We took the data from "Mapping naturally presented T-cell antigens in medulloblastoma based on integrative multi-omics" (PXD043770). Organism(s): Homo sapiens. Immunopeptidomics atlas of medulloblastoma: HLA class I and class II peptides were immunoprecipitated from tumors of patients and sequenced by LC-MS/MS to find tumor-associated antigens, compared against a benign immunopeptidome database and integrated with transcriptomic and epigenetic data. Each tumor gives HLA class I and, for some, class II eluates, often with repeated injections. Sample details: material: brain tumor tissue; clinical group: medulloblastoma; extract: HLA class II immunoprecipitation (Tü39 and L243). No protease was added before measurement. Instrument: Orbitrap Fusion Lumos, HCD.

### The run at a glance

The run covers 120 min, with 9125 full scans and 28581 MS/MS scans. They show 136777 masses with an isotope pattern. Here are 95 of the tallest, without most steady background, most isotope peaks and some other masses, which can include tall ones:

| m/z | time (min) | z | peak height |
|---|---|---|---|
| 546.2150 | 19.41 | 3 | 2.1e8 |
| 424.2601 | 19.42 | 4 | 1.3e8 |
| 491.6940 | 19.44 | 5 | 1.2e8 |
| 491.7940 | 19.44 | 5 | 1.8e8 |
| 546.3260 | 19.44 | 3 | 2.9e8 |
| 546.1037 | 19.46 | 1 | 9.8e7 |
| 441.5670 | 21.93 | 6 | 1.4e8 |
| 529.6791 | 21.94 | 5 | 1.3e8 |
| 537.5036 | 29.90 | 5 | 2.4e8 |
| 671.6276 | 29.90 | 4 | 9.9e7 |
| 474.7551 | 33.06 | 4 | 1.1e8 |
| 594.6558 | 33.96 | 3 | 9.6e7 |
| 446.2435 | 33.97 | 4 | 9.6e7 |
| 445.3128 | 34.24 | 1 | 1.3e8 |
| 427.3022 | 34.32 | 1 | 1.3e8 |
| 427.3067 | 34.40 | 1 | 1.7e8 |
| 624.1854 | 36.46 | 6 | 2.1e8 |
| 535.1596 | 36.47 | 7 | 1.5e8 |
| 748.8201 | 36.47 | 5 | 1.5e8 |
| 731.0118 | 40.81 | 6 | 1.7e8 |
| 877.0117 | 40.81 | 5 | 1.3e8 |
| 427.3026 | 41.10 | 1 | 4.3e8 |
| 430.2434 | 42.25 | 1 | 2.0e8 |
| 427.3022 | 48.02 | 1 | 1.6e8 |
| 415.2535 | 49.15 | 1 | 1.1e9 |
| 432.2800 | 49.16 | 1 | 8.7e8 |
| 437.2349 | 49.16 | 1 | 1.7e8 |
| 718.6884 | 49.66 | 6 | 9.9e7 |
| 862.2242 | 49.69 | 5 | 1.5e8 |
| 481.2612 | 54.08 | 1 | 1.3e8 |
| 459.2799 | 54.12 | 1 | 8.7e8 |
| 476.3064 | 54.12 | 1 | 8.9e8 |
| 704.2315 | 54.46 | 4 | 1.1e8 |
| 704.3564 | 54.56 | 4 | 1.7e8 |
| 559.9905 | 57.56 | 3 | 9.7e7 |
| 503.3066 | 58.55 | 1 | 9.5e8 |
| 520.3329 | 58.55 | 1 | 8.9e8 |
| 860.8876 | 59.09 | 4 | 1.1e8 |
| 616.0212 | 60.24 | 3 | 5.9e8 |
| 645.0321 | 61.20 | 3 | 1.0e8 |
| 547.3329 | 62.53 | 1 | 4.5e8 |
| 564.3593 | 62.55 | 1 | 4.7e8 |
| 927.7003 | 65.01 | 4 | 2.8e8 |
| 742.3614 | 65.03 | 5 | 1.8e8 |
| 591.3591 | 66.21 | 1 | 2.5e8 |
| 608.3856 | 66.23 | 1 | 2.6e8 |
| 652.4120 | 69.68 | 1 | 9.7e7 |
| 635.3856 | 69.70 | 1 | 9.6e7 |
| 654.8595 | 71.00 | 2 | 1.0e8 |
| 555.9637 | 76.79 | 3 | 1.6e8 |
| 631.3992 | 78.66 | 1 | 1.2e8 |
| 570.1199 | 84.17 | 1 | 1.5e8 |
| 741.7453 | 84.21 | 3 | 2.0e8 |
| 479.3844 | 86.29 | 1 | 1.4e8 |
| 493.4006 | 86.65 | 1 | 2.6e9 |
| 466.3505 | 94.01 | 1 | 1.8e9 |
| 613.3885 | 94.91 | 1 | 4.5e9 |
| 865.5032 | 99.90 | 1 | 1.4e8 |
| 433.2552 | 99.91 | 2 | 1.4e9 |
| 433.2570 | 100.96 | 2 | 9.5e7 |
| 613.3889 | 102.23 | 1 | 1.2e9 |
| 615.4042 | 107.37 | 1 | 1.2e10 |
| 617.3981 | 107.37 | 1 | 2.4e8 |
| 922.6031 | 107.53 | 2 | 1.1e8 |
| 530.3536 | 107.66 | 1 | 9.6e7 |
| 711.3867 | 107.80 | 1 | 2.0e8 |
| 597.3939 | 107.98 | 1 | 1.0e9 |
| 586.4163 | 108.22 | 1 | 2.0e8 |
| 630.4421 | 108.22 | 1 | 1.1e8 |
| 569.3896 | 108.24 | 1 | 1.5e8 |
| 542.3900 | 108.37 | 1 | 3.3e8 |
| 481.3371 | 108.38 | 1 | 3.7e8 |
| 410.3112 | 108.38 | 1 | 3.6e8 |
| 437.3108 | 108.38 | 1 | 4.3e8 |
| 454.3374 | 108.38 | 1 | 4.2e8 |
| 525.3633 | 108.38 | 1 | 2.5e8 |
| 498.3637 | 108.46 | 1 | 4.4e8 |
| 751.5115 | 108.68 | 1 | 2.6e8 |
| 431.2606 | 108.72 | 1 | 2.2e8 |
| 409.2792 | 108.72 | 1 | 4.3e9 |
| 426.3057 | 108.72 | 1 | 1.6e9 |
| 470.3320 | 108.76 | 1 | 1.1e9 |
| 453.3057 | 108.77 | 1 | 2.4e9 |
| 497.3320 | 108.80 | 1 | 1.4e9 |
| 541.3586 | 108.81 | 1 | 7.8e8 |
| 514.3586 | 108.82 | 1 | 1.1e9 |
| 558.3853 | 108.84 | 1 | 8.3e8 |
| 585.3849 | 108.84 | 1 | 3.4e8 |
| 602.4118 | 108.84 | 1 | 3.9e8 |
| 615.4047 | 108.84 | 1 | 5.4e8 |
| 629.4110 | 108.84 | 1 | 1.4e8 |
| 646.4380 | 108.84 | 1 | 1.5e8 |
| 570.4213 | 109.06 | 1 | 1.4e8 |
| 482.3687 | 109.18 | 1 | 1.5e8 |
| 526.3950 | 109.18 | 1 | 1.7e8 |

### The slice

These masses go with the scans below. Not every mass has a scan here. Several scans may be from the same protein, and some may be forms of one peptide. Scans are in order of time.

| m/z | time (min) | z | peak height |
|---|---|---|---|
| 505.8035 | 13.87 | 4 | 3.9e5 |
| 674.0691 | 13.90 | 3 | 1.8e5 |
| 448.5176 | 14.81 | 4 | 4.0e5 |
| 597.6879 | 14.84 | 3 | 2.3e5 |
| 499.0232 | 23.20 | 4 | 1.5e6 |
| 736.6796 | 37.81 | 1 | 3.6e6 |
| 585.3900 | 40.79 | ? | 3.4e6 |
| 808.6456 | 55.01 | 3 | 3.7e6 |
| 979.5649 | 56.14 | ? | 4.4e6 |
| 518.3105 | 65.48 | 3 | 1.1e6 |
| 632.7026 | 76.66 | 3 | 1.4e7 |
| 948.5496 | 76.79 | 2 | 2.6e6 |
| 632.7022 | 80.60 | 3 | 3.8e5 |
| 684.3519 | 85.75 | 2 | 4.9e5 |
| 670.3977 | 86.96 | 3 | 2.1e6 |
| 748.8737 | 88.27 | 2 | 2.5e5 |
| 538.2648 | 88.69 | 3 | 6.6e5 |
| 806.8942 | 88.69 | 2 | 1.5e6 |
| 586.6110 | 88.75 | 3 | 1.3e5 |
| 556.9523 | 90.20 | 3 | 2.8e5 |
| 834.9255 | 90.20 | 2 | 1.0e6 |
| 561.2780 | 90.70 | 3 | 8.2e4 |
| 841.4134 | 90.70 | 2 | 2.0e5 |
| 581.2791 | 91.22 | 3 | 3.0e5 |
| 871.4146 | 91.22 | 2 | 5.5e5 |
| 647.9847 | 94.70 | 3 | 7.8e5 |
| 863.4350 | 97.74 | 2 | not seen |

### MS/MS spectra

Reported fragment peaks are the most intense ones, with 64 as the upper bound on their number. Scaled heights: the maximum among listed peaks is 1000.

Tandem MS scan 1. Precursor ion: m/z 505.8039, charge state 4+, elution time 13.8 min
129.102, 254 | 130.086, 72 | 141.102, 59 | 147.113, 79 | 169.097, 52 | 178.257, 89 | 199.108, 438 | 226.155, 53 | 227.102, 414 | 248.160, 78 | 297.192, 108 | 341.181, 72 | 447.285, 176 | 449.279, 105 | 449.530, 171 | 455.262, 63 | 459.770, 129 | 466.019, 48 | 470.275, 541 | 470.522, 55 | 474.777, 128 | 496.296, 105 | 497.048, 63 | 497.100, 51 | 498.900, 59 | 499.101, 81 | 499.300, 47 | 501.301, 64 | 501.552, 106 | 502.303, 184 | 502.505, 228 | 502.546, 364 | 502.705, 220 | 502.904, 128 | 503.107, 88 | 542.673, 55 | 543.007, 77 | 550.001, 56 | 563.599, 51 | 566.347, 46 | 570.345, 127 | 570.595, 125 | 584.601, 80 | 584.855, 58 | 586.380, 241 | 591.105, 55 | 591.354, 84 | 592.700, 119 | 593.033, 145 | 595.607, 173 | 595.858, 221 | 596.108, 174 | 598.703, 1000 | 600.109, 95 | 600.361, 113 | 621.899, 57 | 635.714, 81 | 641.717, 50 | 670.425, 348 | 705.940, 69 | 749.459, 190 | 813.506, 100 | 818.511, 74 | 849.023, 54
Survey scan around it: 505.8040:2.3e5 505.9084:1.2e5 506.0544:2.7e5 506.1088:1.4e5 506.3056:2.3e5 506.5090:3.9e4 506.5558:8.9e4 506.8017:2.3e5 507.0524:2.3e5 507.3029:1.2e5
Ranked matches:
1. PEPAKSAPAPKKGSKKAVTK - confident, 99%
Fragment assignments: y1 = 147.113; y2 = 248.160; y8 = 818.511; y11^2 = 586.380; y12^2 = 621.899; y13^2 = 670.425; y13^3 = 447.285; y14^2 = 705.940; y15^2 = 749.459; y16^2 = 813.506; y16^3 = 542.673; y17^2 = 849.023; y17^3 = 566.347; y18^3 = 598.703; y18^4 = 449.279; y19^3 = 641.717; b2 = 227.102; b7^2 = 341.181; y1-H2O = 129.102; y1-NH3 = 130.086; a2 = 199.108; precursor-H2O^4 = 501.301; precursor-NH3^4 = 501.552; internal PA-CO = 141.102; internal PA = 169.097; internal PK = 226.155; internal PAK = 297.192; internal PAKSA = 455.262; y18^4 iso1 = 449.530; y16^3 iso1 = 543.007

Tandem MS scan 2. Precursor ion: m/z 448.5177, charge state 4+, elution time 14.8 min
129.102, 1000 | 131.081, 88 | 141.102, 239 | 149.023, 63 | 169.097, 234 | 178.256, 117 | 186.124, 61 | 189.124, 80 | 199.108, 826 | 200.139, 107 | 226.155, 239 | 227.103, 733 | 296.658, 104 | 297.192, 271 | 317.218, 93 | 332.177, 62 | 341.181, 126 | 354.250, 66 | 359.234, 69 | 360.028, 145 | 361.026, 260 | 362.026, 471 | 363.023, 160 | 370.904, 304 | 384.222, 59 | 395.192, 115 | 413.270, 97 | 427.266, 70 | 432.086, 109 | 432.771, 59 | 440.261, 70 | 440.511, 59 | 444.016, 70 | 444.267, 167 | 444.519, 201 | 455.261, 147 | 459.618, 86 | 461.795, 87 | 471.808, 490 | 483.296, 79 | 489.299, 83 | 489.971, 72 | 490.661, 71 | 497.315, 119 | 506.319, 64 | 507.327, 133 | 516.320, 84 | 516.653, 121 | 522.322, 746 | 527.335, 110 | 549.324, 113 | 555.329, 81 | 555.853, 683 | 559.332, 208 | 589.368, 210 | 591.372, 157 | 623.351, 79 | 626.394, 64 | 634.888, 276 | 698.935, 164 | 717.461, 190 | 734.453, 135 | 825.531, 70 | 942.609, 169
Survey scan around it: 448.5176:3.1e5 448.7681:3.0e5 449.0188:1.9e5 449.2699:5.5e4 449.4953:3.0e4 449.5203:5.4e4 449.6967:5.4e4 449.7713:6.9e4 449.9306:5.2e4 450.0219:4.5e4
Against scan 1, this peptide measures about 229.14 Da lighter. Shared peaks include that scan's b2 and b7^2. Moved by the same mass, divided by the ion's charge: that scan's y8 to 589.368 (y6 here), y11^2 to 471.808 (y9^2 here), y12^2 to 507.327 (y10^2 here), y13^2 to 555.853 (y11^2 here), y13^3 to 370.904 (y11^3 here).
Ranked matches:
1. PEPAKSAPAPKKGSKKAV - confident, 99%
Fragment assignments: y2 = 189.124; y3 = 317.218; y6 = 589.368; y7 = 717.461; y7^2 = 359.234; y9 = 942.609; y9^2 = 471.808; y10^2 = 507.327; y11^2 = 555.853; y11^3 = 370.904; y12^2 = 591.372; y13^2 = 634.888; y14^2 = 698.935; y15^2 = 734.453; y15^3 = 489.971; y16^3 = 522.322; b2 = 227.103; b4 = 395.192; b7^2 = 341.181; b6-H2O^2 = 296.658; b7-H2O^2 = 332.177; a2 = 199.108; precursor-H2O^4 = 444.016; internal PA-CO = 141.102; internal PA = 169.097; internal KG = 186.124; internal AK = 200.139; internal PK = 226.155; internal PAK = 297.192; internal PKK = 354.250; internal PAKS = 384.222; internal PAKSA = 455.261; internal PKKGSK = 626.394

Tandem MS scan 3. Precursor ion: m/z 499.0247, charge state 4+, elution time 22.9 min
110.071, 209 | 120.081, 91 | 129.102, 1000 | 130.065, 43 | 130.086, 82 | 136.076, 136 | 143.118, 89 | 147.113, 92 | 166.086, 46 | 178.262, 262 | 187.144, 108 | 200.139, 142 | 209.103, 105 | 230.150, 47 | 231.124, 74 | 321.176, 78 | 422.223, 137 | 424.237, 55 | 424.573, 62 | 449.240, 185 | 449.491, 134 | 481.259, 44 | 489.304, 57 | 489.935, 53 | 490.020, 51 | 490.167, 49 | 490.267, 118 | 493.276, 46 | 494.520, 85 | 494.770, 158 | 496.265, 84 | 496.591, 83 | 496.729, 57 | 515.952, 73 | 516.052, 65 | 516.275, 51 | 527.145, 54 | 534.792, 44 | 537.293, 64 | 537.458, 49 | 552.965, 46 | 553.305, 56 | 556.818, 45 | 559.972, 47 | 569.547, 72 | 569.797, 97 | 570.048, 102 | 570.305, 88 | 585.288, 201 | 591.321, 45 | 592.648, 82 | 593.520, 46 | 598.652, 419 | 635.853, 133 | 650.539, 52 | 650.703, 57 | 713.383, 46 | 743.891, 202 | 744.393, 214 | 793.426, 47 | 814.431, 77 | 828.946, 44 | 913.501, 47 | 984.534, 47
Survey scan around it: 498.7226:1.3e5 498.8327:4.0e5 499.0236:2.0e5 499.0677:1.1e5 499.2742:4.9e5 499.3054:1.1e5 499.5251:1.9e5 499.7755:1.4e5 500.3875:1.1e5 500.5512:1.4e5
Ranked matches:
1. AKHAVSEGTKAVTKYTSSK - confident, 99%
Fragment assignments: y1 = 147.113; y3 = 321.176; y4 = 422.223; y5 = 585.288; y6 = 713.383; y7 = 814.431; y8 = 913.501; y9 = 984.534; y10^2 = 556.818; y12^2 = 635.853; y12^3 = 424.237; y14^2 = 743.891; y14^3 = 496.265; y15^2 = 793.426; y16^2 = 828.946; y16^3 = 552.965; y17^3 = 598.652; y17^4 = 449.240; b2 = 200.139; y1-H2O = 129.102; y1-NH3 = 130.086; precursor-H2O^4 = 494.520; precursor-NH3^4 = 494.770; immonium H = 110.071; immonium Y = 136.076; y12^3 iso1 = 424.573; y17^4 iso1 = 449.491; y16^3 iso1 = 553.305; y14^2 iso1 = 744.393

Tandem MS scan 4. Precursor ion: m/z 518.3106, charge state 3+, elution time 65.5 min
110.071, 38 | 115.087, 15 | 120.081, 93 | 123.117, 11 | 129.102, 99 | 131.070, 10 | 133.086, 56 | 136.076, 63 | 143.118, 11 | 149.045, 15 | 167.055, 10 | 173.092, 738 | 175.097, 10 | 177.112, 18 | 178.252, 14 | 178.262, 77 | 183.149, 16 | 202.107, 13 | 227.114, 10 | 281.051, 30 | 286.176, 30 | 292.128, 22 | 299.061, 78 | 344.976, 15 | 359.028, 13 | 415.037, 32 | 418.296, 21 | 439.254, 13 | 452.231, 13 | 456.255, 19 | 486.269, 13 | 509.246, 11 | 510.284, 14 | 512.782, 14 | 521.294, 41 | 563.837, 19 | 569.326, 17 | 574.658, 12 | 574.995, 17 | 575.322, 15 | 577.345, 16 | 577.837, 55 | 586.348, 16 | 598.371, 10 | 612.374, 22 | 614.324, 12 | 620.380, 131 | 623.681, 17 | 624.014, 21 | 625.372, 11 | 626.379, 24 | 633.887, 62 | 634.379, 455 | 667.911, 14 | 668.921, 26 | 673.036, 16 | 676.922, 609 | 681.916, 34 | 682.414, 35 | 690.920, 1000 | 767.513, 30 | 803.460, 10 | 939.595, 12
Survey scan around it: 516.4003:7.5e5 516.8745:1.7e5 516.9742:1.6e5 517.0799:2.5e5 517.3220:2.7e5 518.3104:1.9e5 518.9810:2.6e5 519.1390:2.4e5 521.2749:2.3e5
Ranked matches:
1. SREIQTAVRLLLPG - confident, 99%
Fragment assignments: y2 = 173.092; y3 = 286.176; y7 = 767.513; y9 = 939.595; b4 = 486.269; b5 = 614.324; b9^2 = 521.294; b10^2 = 577.837; b11^2 = 634.379; b12^2 = 690.920; b2-NH3 = 227.114; b9-NH3^2 = 512.782; b10-NH3^2 = 569.326; b11-H2O^2 = 625.372; b12-H2O^2 = 681.916; b12-NH3^2 = 682.414

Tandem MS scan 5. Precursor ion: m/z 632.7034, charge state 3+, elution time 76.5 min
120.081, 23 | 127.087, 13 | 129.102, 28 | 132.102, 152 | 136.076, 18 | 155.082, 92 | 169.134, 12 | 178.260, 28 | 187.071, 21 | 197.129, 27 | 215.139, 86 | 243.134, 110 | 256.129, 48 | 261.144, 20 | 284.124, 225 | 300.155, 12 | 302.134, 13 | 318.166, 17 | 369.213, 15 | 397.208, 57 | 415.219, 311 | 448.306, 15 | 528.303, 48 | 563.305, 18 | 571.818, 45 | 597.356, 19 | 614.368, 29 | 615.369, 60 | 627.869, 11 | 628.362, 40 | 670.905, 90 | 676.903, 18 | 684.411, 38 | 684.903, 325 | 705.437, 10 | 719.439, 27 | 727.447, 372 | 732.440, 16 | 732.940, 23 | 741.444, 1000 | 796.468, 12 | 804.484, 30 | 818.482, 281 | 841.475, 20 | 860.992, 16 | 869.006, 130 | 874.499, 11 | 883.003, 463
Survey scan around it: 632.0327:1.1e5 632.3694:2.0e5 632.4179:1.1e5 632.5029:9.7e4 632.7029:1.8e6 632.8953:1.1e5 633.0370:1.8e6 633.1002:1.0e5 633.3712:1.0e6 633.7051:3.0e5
Ranked matches:
1. TSREIQTAVRLLLPGEL - probable, 90%
Fragment assignments: y1 = 132.102; y2 = 261.144; y3 = 318.166; y4 = 415.219; y5 = 528.303; b10^2 = 571.818; b11^2 = 628.362; b12^2 = 684.903; b13^2 = 741.444; b15^2 = 818.482; b16^2 = 883.003; y2-H2O = 243.134; y3-H2O = 300.155; y4-H2O = 397.208; b10-NH3^2 = 563.305; b13-H2O^2 = 732.440; internal PG-CO = 127.087; internal PG = 155.082; internal GE = 187.071; internal PGE = 284.124; b13-H2O^2 iso1 = 732.940

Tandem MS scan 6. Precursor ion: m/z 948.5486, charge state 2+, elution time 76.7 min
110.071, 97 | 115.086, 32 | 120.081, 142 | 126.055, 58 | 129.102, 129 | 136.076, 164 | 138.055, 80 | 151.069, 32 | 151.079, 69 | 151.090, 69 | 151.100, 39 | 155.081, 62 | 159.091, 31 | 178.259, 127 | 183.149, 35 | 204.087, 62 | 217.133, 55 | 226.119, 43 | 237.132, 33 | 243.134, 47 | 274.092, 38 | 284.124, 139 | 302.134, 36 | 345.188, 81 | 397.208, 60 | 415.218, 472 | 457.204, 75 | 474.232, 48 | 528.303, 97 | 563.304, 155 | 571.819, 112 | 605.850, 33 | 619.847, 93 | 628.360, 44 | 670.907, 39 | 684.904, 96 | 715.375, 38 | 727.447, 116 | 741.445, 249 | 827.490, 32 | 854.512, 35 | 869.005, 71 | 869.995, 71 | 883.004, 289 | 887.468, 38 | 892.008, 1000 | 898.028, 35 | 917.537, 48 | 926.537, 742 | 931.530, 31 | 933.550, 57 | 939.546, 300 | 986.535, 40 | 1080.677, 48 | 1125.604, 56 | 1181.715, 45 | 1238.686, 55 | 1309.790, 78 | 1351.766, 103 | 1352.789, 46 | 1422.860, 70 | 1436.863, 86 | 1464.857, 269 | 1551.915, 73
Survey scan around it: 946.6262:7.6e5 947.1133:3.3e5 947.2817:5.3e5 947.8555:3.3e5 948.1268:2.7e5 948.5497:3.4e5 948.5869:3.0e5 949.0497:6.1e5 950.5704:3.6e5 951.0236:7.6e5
Same neutral mass as scan 5, at another charge and at about the same time. The peaks in common include scan 5's b10^2, b11^2, b12^2, b13^2, b16^2, y4 and y5.
Ranked matches:
1. TSREIQTAVRLLLPGEL - confident, 99%
Fragment assignments: y4 = 415.218; y5 = 528.303; y10 = 1080.677; y12 = 1309.790; y13 = 1422.860; y14 = 1551.915; y15^2 = 854.512; y16^2 = 898.028; b3 = 345.188; b4 = 474.232; b6 = 715.375; b8 = 887.468; b9 = 986.535; b10^2 = 571.819; b11^2 = 628.360; b12^2 = 684.904; b13^2 = 741.445; b16^2 = 883.004; y2-H2O = 243.134; y4-H2O = 397.208; b4-NH3 = 457.204; b10-NH3 = 1125.604; b10-NH3^2 = 563.304; b11-NH3 = 1238.686; b11-NH3^2 = 619.847; b12-NH3 = 1351.766; b13-NH3 = 1464.857; precursor-H2O^2 = 939.546; internal PG = 155.081; internal PGE = 284.124

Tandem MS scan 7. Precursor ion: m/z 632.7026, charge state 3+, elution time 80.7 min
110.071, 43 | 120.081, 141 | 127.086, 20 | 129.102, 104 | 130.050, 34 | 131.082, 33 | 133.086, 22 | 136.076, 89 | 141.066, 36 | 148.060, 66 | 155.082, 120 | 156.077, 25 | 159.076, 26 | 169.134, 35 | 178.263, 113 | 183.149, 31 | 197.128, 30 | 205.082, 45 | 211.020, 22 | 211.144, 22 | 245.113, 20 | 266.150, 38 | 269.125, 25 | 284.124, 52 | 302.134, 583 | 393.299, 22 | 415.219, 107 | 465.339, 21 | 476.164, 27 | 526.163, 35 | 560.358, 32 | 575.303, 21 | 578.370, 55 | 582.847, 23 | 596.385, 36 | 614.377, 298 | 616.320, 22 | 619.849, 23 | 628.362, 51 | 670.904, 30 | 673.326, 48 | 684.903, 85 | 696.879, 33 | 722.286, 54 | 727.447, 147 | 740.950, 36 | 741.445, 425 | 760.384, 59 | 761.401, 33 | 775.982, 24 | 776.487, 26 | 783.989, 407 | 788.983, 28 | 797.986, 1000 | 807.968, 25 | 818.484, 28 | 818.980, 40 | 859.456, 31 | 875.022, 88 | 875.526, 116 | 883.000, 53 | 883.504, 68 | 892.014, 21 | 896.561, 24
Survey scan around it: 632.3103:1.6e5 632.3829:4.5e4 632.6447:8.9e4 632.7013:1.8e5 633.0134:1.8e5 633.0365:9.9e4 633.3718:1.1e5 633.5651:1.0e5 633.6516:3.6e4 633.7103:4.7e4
Ranked matches:
1. ITSREIQTAVRLLLPGE - confident, 99%
Fragment assignments: y1 = 148.060; y2 = 205.082; y3 = 302.134; y4 = 415.219; y8 = 896.561; y16^2 = 892.014; b11^2 = 628.362; b12^2 = 684.903; b13^2 = 741.445; b14^2 = 797.986; b16^2 = 875.022; y1-H2O = 130.050; y3-H2O = 284.124; y16-H2O^2 = 883.000; b2-H2O = 197.128; b11-NH3^2 = 619.849; b14-H2O^2 = 788.983; internal PG-CO = 127.086; internal PG = 155.082; internal LP-CO = 183.149; internal LP = 211.144; b16^2 iso1 = 875.526; y16-H2O^2 iso1 = 883.504

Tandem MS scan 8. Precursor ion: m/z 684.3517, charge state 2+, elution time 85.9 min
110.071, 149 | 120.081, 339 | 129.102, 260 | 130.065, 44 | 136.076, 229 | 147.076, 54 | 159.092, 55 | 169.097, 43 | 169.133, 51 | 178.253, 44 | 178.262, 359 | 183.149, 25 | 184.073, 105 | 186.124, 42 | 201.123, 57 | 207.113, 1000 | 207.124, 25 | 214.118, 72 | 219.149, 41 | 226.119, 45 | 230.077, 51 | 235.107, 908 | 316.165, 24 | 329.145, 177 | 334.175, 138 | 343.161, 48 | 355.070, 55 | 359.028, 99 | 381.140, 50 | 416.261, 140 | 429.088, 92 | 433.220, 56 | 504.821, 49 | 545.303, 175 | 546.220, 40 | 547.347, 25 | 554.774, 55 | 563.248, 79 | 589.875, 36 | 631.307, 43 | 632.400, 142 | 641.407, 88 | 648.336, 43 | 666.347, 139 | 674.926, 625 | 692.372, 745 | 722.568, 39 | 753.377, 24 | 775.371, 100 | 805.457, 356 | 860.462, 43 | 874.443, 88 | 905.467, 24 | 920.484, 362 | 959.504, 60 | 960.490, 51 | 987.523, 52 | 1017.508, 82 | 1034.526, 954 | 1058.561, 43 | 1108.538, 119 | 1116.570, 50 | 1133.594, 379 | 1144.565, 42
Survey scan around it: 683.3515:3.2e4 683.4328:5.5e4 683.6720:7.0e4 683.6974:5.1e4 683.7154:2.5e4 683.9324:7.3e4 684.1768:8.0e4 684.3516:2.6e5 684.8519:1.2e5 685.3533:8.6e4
Ranked matches:
1. SFVNDIFERIAG - confident, 99%
Fragment assignments: y2 = 147.076; y4 = 416.261; y5 = 545.303; y6 = 692.372; y7 = 805.457; y8 = 920.484; y9 = 1034.526; y10 = 1133.594; b2 = 235.107; b3 = 334.175; b5 = 563.248; b9 = 1108.538; b9^2 = 554.774; y9-NH3 = 1017.508; y10-NH3 = 1116.570; b3-H2O = 316.165; b5-NH3 = 546.220; a2 = 207.113; internal VN-CO = 186.124; internal VN = 214.118; internal ND = 230.077; internal VND = 329.145; internal NDI = 343.161; internal FER = 433.220; immonium F = 120.081

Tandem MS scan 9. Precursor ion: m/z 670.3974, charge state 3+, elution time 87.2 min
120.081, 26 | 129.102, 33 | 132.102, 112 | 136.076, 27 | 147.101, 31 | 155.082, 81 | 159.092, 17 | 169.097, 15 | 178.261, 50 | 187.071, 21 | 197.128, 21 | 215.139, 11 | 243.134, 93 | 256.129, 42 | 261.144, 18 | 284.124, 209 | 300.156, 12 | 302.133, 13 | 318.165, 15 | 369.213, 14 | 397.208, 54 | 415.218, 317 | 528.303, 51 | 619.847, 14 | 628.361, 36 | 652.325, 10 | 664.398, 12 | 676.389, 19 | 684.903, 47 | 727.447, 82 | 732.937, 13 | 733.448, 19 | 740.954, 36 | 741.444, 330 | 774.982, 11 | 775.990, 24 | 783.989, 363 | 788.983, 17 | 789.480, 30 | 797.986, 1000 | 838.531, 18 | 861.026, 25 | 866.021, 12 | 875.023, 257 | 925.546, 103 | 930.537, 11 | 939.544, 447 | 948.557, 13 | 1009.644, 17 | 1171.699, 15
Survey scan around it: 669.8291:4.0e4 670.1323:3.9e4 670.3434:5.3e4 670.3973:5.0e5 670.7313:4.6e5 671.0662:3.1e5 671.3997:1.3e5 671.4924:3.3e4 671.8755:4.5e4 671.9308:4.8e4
Relative to scan 5, this peptide measures about 113.08 Da heavier. Recurring here: that scan's y1, y2, y3, y4 and y5. Shifted by that mass, divided by the ion's charge: scan 5's b10^2 to 628.361 (b11^2 here), b11^2 to 684.903 (b12^2 here), b12^2 to 741.444 (b13^2 here), b13^2 to 797.986 (b14^2 here), b15^2 to 875.023 (b16^2 here).
Ranked matches:
1. ITSREIQTAVRLLLPGEL - confident, 99%
Fragment assignments: y1 = 132.102; y2 = 261.144; y3 = 318.165; y4 = 415.218; y5 = 528.303; y9 = 1009.644; y17^2 = 948.557; b2 = 215.139; b11^2 = 628.361; b12^2 = 684.903; b13^2 = 741.444; b14^2 = 797.986; b16^2 = 875.023; b17^2 = 939.544; y2-H2O = 243.134; y3-H2O = 300.156; y4-H2O = 397.208; b2-H2O = 197.128; b11-NH3^2 = 619.847; b12-NH3^2 = 676.389; b13-NH3^2 = 732.937; b14-H2O^2 = 788.983; b14-NH3^2 = 789.480; b16-H2O^2 = 866.021; b17-H2O^2 = 930.537; precursor-H2O^3 = 664.398; internal PG = 155.082; internal GE = 187.071; internal PGE = 284.124

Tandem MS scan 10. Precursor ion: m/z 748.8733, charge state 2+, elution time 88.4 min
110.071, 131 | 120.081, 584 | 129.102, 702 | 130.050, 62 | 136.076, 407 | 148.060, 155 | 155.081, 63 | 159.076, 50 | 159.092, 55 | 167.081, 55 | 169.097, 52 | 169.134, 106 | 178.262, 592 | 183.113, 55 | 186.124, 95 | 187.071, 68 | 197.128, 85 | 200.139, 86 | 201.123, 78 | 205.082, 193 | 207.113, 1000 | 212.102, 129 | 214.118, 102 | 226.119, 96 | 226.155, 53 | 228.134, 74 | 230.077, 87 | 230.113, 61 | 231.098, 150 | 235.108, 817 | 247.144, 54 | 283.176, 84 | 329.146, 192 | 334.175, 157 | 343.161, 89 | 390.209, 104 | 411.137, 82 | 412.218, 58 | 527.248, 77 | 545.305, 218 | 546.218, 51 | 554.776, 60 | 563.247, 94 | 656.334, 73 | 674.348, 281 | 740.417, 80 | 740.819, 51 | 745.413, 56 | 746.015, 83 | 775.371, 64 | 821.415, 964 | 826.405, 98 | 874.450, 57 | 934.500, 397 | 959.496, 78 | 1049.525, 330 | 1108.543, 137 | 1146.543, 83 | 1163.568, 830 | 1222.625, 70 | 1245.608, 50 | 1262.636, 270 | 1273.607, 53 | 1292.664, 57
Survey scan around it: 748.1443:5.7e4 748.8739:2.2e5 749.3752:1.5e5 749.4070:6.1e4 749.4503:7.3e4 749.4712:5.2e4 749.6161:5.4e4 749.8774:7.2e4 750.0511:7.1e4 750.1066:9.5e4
Compared with scan 8, this peptide measures about 129.04 Da heavier. The peaks in common include that scan's b2, b3, b5, b9 and b9^2. Moved by the same mass: that scan's y4 to 545.305 (y5 here), y5 to 674.348 (y6 here), y6 to 821.415 (y7 here), y7 to 934.500 (y8 here), y8 to 1049.525 (y9 here).
Ranked matches:
1. SFVNDIFERIAGE - confident, 99%
Fragment assignments: y1 = 148.060; y2 = 205.082; y5 = 545.305; y6 = 674.348; y7 = 821.415; y8 = 934.500; y9 = 1049.525; y10 = 1163.568; y11 = 1262.636; b2 = 235.108; b3 = 334.175; b5 = 563.247; b9 = 1108.543; b9^2 = 554.776; b11 = 1292.664; y1-H2O = 130.050; y2-H2O = 187.071; y6-H2O = 656.334; y10-NH3 = 1146.543; y11-NH3 = 1245.608; b5-NH3 = 546.218; a2 = 207.113; internal VN-CO = 186.124; internal VN = 214.118; internal ND = 230.077; internal FV = 247.144; internal VND = 329.146; internal NDI = 343.161; immonium F = 120.081

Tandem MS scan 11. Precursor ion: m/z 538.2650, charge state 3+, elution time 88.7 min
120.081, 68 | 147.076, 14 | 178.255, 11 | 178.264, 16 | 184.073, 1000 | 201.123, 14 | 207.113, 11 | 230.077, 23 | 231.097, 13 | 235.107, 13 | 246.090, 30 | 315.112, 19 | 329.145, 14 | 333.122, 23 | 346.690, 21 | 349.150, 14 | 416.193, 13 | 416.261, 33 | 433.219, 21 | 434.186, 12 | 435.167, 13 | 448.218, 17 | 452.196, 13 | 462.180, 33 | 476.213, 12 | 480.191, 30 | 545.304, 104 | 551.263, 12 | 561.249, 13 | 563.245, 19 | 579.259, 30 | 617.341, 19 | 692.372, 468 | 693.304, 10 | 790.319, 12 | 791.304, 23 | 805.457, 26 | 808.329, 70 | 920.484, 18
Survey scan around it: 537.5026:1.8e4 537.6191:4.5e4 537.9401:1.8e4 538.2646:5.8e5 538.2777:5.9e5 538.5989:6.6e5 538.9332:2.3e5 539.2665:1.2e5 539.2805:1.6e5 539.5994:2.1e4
Relative to scan 8, the neutral mass is about 245.08 Da heavier. Recurring here: that scan's y2, y4, y5, y6, y7 and y8. Moved by the same mass: that scan's b2 to 480.191 (b4 here), b3 to 579.259 (b5 here), b5 to 808.329 (b7 here).
Ranked matches:
1. MNSFVNDIFERIAG - confident, 99%
Fragment assignments: y2 = 147.076; y4 = 416.261; y5 = 545.304; y6 = 692.372; y6^2 = 346.690; y7 = 805.457; y8 = 920.484; b2 = 246.090; b3 = 333.122; b4 = 480.191; b5 = 579.259; b6 = 693.304; b7 = 808.329; b3-H2O = 315.112; b4-H2O = 462.180; b5-H2O = 561.249; b7-H2O = 790.319; b7-NH3 = 791.304; a4 = 452.196; a5 = 551.263; internal SF-CO = 207.113; internal ND = 230.077; internal SF = 235.107; internal VND = 329.145; internal NSF = 349.150; internal FER = 433.219; internal NSFV = 448.218; internal FVND = 476.213; immonium F = 120.081

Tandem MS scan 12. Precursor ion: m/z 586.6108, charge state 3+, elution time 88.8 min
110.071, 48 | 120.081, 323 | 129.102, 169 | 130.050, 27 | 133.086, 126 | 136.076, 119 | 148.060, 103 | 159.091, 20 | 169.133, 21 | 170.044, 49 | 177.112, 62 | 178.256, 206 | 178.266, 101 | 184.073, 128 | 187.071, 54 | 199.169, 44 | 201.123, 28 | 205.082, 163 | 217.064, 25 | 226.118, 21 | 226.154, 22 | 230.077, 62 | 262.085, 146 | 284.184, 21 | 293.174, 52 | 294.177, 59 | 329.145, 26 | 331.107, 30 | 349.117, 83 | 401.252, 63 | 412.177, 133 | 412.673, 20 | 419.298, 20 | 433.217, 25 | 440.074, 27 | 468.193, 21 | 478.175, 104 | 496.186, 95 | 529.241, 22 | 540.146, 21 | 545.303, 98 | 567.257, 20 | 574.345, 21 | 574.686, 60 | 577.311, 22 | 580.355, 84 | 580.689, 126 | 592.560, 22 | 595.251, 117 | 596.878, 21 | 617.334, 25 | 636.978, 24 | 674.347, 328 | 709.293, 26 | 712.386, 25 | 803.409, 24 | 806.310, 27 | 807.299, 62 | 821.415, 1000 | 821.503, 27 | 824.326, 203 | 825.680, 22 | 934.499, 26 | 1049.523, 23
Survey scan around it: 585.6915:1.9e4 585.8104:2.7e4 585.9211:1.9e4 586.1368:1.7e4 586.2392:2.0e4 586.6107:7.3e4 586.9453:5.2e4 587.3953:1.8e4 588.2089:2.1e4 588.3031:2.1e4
Against scan 10, the neutral mass is about 261.08 Da heavier. Shared peaks include that scan's y1, y2, y5, y6, y7, y8 and y9. Moved by the same mass: that scan's b2 to 496.186 (b4 here), b3 to 595.251 (b5 here), b5 to 824.326 (b7 here).
Ranked matches:
1. M(ox)NSFVNDIFERIAGE - confident, 99%
Fragment assignments: y1 = 148.060; y2 = 205.082; y5 = 545.303; y6 = 674.347; y7 = 821.415; y8 = 934.499; y9 = 1049.523; b2 = 262.085; b3 = 349.117; b4 = 496.186; b5 = 595.251; b6 = 709.293; b7 = 824.326; y1-H2O = 130.050; y2-H2O = 187.071; y7-H2O = 803.409; b3-H2O = 331.107; b4-H2O = 478.175; b7-H2O = 806.310; b7-NH3 = 807.299; a4 = 468.193; a5 = 567.257; internal ND = 230.077; internal VND = 329.145; internal FER = 433.217; immonium F = 120.081

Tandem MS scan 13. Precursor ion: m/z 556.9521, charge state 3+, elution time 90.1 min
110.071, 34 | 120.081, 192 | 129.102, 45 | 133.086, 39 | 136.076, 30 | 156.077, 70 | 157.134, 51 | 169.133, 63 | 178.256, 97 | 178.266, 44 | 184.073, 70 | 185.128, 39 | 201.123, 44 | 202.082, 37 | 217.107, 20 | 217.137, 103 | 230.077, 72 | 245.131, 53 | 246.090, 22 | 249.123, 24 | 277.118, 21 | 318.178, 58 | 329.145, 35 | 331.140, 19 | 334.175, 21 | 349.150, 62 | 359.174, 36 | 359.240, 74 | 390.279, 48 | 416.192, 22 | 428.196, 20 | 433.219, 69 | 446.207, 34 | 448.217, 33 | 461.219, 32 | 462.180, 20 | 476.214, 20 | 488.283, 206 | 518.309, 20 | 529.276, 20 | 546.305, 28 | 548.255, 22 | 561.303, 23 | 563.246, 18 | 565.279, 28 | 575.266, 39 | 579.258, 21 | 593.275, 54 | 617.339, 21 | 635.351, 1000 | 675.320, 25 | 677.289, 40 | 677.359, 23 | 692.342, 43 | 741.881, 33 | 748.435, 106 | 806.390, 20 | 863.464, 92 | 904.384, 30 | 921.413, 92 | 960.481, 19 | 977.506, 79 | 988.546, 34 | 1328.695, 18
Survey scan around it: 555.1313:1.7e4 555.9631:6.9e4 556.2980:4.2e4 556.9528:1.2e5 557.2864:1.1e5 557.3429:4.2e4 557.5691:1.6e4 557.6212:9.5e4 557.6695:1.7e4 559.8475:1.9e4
Ranked matches:
1. IMNSFVNDIFERIA - confident, 99%
Fragment assignments: y3 = 359.240; y4 = 488.283; y5 = 635.351; y5^2 = 318.178; y6 = 748.435; y7 = 863.464; y8 = 977.506; b2 = 245.131; b3 = 359.174; b4 = 446.207; b5 = 593.275; b6 = 692.342; b7 = 806.390; b8 = 921.413; y2-H2O = 185.128; y5-H2O = 617.339; y8-NH3 = 960.481; b4-H2O = 428.196; b5-H2O = 575.266; b6-NH3 = 675.320; b8-NH3 = 904.384; a2 = 217.137; a5 = 565.279; internal NS-H2O = 184.073; internal NS = 202.082; internal ND = 230.077; internal MN = 246.090; internal FE-CO = 249.123; internal FE = 277.118; internal VND = 329.145; internal NSF-H2O = 331.140; internal SFV = 334.175; internal NSF = 349.150; internal FER = 433.219; internal NSFV = 448.217; internal FVND = 476.214; internal IFER = 546.305; immonium F = 120.081

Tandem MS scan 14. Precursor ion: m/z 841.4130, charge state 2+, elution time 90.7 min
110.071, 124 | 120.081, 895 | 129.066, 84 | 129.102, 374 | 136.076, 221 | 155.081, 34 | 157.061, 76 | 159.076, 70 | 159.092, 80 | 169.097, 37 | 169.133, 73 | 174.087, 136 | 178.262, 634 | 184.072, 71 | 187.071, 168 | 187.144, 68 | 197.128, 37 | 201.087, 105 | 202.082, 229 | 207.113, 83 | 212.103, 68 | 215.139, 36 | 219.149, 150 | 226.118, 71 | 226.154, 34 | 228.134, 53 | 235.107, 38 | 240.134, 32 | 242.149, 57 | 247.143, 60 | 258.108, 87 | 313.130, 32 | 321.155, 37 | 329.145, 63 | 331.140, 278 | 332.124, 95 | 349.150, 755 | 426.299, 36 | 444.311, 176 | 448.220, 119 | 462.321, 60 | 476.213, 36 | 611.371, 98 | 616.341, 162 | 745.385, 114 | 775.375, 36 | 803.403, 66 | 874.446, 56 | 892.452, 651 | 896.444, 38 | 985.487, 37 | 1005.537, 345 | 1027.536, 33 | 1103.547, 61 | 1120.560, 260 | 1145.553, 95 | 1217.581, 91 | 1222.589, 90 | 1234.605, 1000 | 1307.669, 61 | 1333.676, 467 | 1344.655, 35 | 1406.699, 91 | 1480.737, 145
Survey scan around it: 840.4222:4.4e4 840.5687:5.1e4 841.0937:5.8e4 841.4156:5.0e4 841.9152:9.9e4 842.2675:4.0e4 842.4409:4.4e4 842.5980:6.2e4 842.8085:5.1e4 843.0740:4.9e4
Ranked matches:
1. NSFVNDIFERIAGEA - confident, 99%
Fragment assignments: y6 = 616.341; y7 = 745.385; y8 = 892.452; y9 = 1005.537; y10 = 1120.560; y11 = 1234.605; y12 = 1333.676; y13 = 1480.737; b2 = 202.082; b3 = 349.150; b4 = 448.220; b10 = 1222.589; b12 = 1406.699; y2-H2O = 201.087; y3-H2O = 258.108; y4-H2O = 329.145; y8-H2O = 874.446; y10-NH3 = 1103.547; y11-NH3 = 1217.581; b2-H2O = 184.072; b3-H2O = 331.140; b3-NH3 = 332.124; a2 = 174.087; a3 = 321.155; internal AG = 129.066; internal GE-CO = 159.076; internal GE = 187.071; internal SF-CO = 207.113; internal FV-CO = 219.149; internal SF = 235.107; internal IAG = 242.149; internal FV = 247.143; internal FVND = 476.213; immonium F = 120.081

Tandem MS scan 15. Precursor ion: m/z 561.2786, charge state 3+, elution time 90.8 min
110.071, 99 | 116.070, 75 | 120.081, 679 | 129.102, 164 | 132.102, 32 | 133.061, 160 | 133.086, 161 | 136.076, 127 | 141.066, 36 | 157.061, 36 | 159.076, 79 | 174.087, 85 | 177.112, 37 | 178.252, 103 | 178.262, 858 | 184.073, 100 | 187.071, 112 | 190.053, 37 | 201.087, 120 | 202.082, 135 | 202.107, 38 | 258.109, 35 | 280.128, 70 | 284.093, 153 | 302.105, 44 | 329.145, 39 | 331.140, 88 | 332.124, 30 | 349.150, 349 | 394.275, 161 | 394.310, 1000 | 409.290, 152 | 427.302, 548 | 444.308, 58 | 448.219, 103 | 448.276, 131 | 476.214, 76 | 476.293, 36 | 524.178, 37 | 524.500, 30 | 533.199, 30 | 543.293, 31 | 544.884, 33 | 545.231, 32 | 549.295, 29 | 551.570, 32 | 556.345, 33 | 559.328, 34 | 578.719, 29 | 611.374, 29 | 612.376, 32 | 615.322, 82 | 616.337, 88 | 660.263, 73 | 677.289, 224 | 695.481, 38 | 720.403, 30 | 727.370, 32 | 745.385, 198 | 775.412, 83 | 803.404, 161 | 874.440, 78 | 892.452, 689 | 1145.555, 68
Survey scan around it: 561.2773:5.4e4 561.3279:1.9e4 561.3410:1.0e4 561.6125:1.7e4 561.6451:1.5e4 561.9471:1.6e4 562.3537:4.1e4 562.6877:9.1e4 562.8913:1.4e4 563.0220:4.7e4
The same neutral mass as scan 14, in a different charge state and at about the same time. Recurring here: scan 14's b2, b3, b4, y6, y7 and y8.
Ranked matches:
1. NSFVNDIFERIAGEA - confident, 99%
Fragment assignments: y6 = 616.337; y7 = 745.385; y8 = 892.452; b2 = 202.082; b3 = 349.150; b4 = 448.219; b6 = 677.289; y2-H2O = 201.087; y3-H2O = 258.109; y4-H2O = 329.145; y7-H2O = 727.370; y8-H2O = 874.440; b2-H2O = 184.073; b3-H2O = 331.140; b3-NH3 = 332.124; b5-NH3 = 545.231; b6-NH3 = 660.263; a2 = 174.087; internal FVND = 476.214; immonium F = 120.081

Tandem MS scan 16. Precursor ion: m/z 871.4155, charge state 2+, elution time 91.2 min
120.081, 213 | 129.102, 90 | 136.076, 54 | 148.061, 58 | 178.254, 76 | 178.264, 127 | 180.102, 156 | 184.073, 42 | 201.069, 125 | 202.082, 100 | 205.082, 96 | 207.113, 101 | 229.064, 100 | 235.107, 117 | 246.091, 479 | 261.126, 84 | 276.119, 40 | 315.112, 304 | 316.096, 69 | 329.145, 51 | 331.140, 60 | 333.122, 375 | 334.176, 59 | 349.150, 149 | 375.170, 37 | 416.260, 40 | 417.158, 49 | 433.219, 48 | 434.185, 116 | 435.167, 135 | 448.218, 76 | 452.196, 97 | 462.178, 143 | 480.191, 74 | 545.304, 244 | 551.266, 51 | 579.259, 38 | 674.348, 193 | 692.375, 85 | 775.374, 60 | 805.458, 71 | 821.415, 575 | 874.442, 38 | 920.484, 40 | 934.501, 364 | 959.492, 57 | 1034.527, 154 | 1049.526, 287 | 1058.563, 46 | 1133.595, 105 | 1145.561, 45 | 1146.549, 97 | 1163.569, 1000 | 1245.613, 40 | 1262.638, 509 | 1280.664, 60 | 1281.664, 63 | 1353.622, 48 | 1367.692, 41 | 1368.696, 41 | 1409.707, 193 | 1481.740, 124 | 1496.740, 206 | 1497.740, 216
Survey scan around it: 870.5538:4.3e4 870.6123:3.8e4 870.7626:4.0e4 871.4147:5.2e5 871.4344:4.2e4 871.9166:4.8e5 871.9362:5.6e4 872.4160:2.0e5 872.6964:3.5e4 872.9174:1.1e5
Relative to scan 12, this peptide measures about 15.99 Da lighter. Shared peaks include that scan's y1, y2, y5, y6, y7, y8 and y9. Shifted by that mass: scan 12's b2 to 246.091, b3 to 333.122, b4 to 480.191, b5 to 579.259.
Ranked matches:
1. MNSFVNDIFERIAGE - confident, 99%
Fragment assignments: y1 = 148.061; y2 = 205.082; y3 = 276.119; y5 = 545.304; y6 = 674.348; y7 = 821.415; y8 = 934.501; y9 = 1049.526; y10 = 1163.569; y11 = 1262.638; y12 = 1409.707; y13 = 1496.740; b2 = 246.091; b3 = 333.122; b4 = 480.191; b5 = 579.259; b11 = 1353.622; y10-H2O = 1145.561; y10-NH3 = 1146.549; y11-NH3 = 1245.613; b2-NH3 = 229.064; b3-H2O = 315.112; b3-NH3 = 316.096; b4-H2O = 462.178; a4 = 452.196; a5 = 551.266; internal NS-H2O = 184.073; internal NS = 202.082; internal SF-CO = 207.113; internal SF = 235.107; internal VND = 329.145; internal NSF-H2O = 331.140; internal SFV = 334.176; internal NSF = 349.150; internal FER = 433.219; internal NSFV = 448.218; immonium F = 120.081; y13 iso1 = 1497.740

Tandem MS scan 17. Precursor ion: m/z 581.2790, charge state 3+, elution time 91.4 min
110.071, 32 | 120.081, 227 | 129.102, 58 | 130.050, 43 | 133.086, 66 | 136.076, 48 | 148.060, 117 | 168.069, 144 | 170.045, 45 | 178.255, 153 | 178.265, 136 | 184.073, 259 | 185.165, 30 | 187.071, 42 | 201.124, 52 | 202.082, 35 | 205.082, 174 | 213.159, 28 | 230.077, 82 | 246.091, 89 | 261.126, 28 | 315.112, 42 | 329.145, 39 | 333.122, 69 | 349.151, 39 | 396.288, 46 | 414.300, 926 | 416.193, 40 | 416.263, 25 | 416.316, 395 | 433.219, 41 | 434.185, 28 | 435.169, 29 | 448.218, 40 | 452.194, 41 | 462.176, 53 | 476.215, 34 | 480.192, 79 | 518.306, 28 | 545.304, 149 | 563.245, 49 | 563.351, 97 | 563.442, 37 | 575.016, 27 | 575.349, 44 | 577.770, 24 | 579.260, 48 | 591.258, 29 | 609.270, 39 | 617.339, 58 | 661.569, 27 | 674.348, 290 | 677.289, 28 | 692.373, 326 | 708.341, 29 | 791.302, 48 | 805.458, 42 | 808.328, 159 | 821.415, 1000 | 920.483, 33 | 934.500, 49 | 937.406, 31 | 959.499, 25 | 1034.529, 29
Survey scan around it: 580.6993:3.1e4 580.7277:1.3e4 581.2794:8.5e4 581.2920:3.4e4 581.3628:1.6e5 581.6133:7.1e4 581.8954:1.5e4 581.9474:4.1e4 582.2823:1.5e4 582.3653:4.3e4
Same neutral mass as scan 16, at another charge and at about the same time. Shared peaks include scan 16's b4, b5, y1, y2, y5, y6, y7 and y8.
Ranked matches:
1. MNSFVNDIFERIAGE - confident, 99%
Fragment assignments: y1 = 148.060; y2 = 205.082; y5 = 545.304; y6 = 674.348; y7 = 821.415; y8 = 934.500; b2 = 246.091; b3 = 333.122; b4 = 480.192; b5 = 579.260; b7 = 808.328; y1-H2O = 130.050; y2-H2O = 187.071; b3-H2O = 315.112; b4-H2O = 462.176; b7-NH3 = 791.302; a4 = 452.194; internal NS-H2O = 184.073; internal NS = 202.082; internal ND = 230.077; internal VND = 329.145; internal NSF = 349.151; internal FER = 433.219; internal NSFV = 448.218; internal FVND = 476.215; immonium F = 120.081

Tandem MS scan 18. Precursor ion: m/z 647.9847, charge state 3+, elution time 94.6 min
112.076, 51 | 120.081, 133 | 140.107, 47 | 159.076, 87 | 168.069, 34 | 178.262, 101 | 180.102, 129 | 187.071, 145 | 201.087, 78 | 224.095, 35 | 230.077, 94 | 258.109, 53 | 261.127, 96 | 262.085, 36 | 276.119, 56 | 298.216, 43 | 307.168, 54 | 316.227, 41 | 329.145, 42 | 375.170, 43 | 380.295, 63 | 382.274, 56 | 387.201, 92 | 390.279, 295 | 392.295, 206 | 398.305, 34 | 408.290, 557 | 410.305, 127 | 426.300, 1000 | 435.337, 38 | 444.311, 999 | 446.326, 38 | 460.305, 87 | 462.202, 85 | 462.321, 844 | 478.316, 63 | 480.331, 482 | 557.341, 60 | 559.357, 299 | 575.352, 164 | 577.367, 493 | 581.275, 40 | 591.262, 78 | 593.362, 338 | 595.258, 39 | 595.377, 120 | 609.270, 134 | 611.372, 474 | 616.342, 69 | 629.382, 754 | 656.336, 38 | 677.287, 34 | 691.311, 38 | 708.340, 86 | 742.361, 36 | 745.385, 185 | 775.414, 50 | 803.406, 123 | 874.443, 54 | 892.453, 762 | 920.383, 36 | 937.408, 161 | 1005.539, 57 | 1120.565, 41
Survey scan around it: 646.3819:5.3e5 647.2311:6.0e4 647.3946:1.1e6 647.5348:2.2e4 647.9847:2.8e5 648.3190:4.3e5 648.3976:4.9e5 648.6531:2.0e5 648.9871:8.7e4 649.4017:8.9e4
Against scan 15, the neutral mass is about 260.12 Da heavier. The peaks in common include scan 15's y6, y7 and y8. Shifted by that mass: scan 15's b2 to 462.202 (b4 here), b3 to 609.270 (b5 here), b4 to 708.340 (b6 here), b6 to 937.408 (b8 here).
Ranked matches:
1. IM(ox)NSFVNDIFERIAGEA - confident, 99%
Fragment assignments: y3 = 276.119; y6 = 616.342; y7 = 745.385; y8 = 892.453; y9 = 1005.539; y10 = 1120.565; b2 = 261.127; b3 = 375.170; b4 = 462.202; b5 = 609.270; b6 = 708.340; b8 = 937.408; y2-H2O = 201.087; y3-H2O = 258.109; y4-H2O = 329.145; y8-H2O = 874.443; b5-H2O = 591.262; b6-NH3 = 691.311; b8-NH3 = 920.383; a5 = 581.275; immonium F = 120.081

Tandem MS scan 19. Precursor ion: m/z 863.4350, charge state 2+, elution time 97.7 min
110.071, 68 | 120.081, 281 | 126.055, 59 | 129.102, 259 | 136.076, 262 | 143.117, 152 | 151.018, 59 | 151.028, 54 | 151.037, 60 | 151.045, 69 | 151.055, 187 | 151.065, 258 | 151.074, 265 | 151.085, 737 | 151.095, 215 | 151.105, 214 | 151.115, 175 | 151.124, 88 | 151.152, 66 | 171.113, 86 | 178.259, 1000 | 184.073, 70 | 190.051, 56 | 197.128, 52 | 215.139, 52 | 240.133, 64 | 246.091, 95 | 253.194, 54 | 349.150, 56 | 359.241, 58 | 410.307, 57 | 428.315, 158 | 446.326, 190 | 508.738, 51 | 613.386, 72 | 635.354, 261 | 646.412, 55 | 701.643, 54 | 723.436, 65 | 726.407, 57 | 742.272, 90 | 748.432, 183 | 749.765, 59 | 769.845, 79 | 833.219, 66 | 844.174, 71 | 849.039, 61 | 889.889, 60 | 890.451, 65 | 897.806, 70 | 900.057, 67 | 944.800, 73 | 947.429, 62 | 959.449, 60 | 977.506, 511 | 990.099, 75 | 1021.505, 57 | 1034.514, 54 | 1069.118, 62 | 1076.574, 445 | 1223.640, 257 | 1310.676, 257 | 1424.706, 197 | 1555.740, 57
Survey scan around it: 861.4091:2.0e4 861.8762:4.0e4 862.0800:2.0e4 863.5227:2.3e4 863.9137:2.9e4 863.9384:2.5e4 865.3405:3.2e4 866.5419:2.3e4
Against scan 13, this peptide measures about 57.02 Da heavier. The peaks in common include that scan's y3, y5, y6 and y8.
Ranked matches:
1. GIMNSFVNDIFERIA - confident, 99%
Fragment assignments: y3 = 359.241; y5 = 635.354; y6 = 748.432; y8 = 977.506; y9 = 1076.574; y10 = 1223.640; y11 = 1310.676; y12 = 1424.706; y13 = 1555.740; b2 = 171.113; a2 = 143.117; internal NSF = 349.150; immonium F = 120.081

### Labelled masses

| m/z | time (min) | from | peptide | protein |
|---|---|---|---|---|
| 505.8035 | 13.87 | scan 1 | PEPAKSAPAPKKGSKKAVTK | H2BC4 (or a close relative) |
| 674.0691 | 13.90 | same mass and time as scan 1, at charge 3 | PEPAKSAPAPKKGSKKAVTK | H2BC4 (or a close relative) |
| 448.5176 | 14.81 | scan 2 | PEPAKSAPAPKKGSKKAV | H2BC4 (or a close relative) |
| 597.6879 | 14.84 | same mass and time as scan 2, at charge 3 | PEPAKSAPAPKKGSKKAV | H2BC4 (or a close relative) |
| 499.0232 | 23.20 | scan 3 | AKHAVSEGTKAVTKYTSSK | H2BC4 (or a close relative) |
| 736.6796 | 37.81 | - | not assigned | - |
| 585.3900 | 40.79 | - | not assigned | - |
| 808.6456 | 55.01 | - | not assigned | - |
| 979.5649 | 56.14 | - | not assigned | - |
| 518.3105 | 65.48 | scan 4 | SREIQTAVRLLLPG | H2BC4 (or a close relative) |
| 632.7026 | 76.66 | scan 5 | TSREIQTAVRLLLPGEL | H2BC4 (or a close relative) |
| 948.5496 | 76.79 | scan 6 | TSREIQTAVRLLLPGEL | H2BC4 (or a close relative) |
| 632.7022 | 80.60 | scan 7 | ITSREIQTAVRLLLPGE | H2BC4 (or a close relative) |
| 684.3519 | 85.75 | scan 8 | SFVNDIFERIAG | H2BC4 (or a close relative) |
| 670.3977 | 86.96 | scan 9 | ITSREIQTAVRLLLPGEL | H2BC4 (or a close relative) |
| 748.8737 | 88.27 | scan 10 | SFVNDIFERIAGE | H2BC4 (or a close relative) |
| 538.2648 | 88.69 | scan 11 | MNSFVNDIFERIAG | H2BC4 (or a close relative) |
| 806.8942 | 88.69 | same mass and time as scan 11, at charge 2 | MNSFVNDIFERIAG | H2BC4 (or a close relative) |
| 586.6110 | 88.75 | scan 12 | M(ox)NSFVNDIFERIAGE | H2BC4 (or a close relative) |
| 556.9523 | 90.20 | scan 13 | IMNSFVNDIFERIA | H2BC4 (or a close relative) |
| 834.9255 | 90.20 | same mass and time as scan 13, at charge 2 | IMNSFVNDIFERIA | H2BC4 (or a close relative) |
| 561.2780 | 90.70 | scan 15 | NSFVNDIFERIAGEA | H2BC4 (or a close relative) |
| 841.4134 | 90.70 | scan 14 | NSFVNDIFERIAGEA | H2BC4 (or a close relative) |
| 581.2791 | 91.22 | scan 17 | MNSFVNDIFERIAGE | H2BC4 (or a close relative) |
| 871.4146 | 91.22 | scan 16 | MNSFVNDIFERIAGE | H2BC4 (or a close relative) |
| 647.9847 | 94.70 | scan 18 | IM(ox)NSFVNDIFERIAGEA | H2BC4 (or a close relative) |
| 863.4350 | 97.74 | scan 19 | GIMNSFVNDIFERIA | H2BC4 (or a close relative) |

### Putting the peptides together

- Scans 1, 2, 3, 4, 5, 6, 7, 8, 9, 10, 11, 12, 13, 14, 15, 16, 17, 18 and 19: 15 peptides of Histone H2B type 1-C/E/F/G/I (H2BC4, P62807). These scans cover residues 2-21, 61-78 and 90-126 of its 126 residues. Each could also come from a close relative.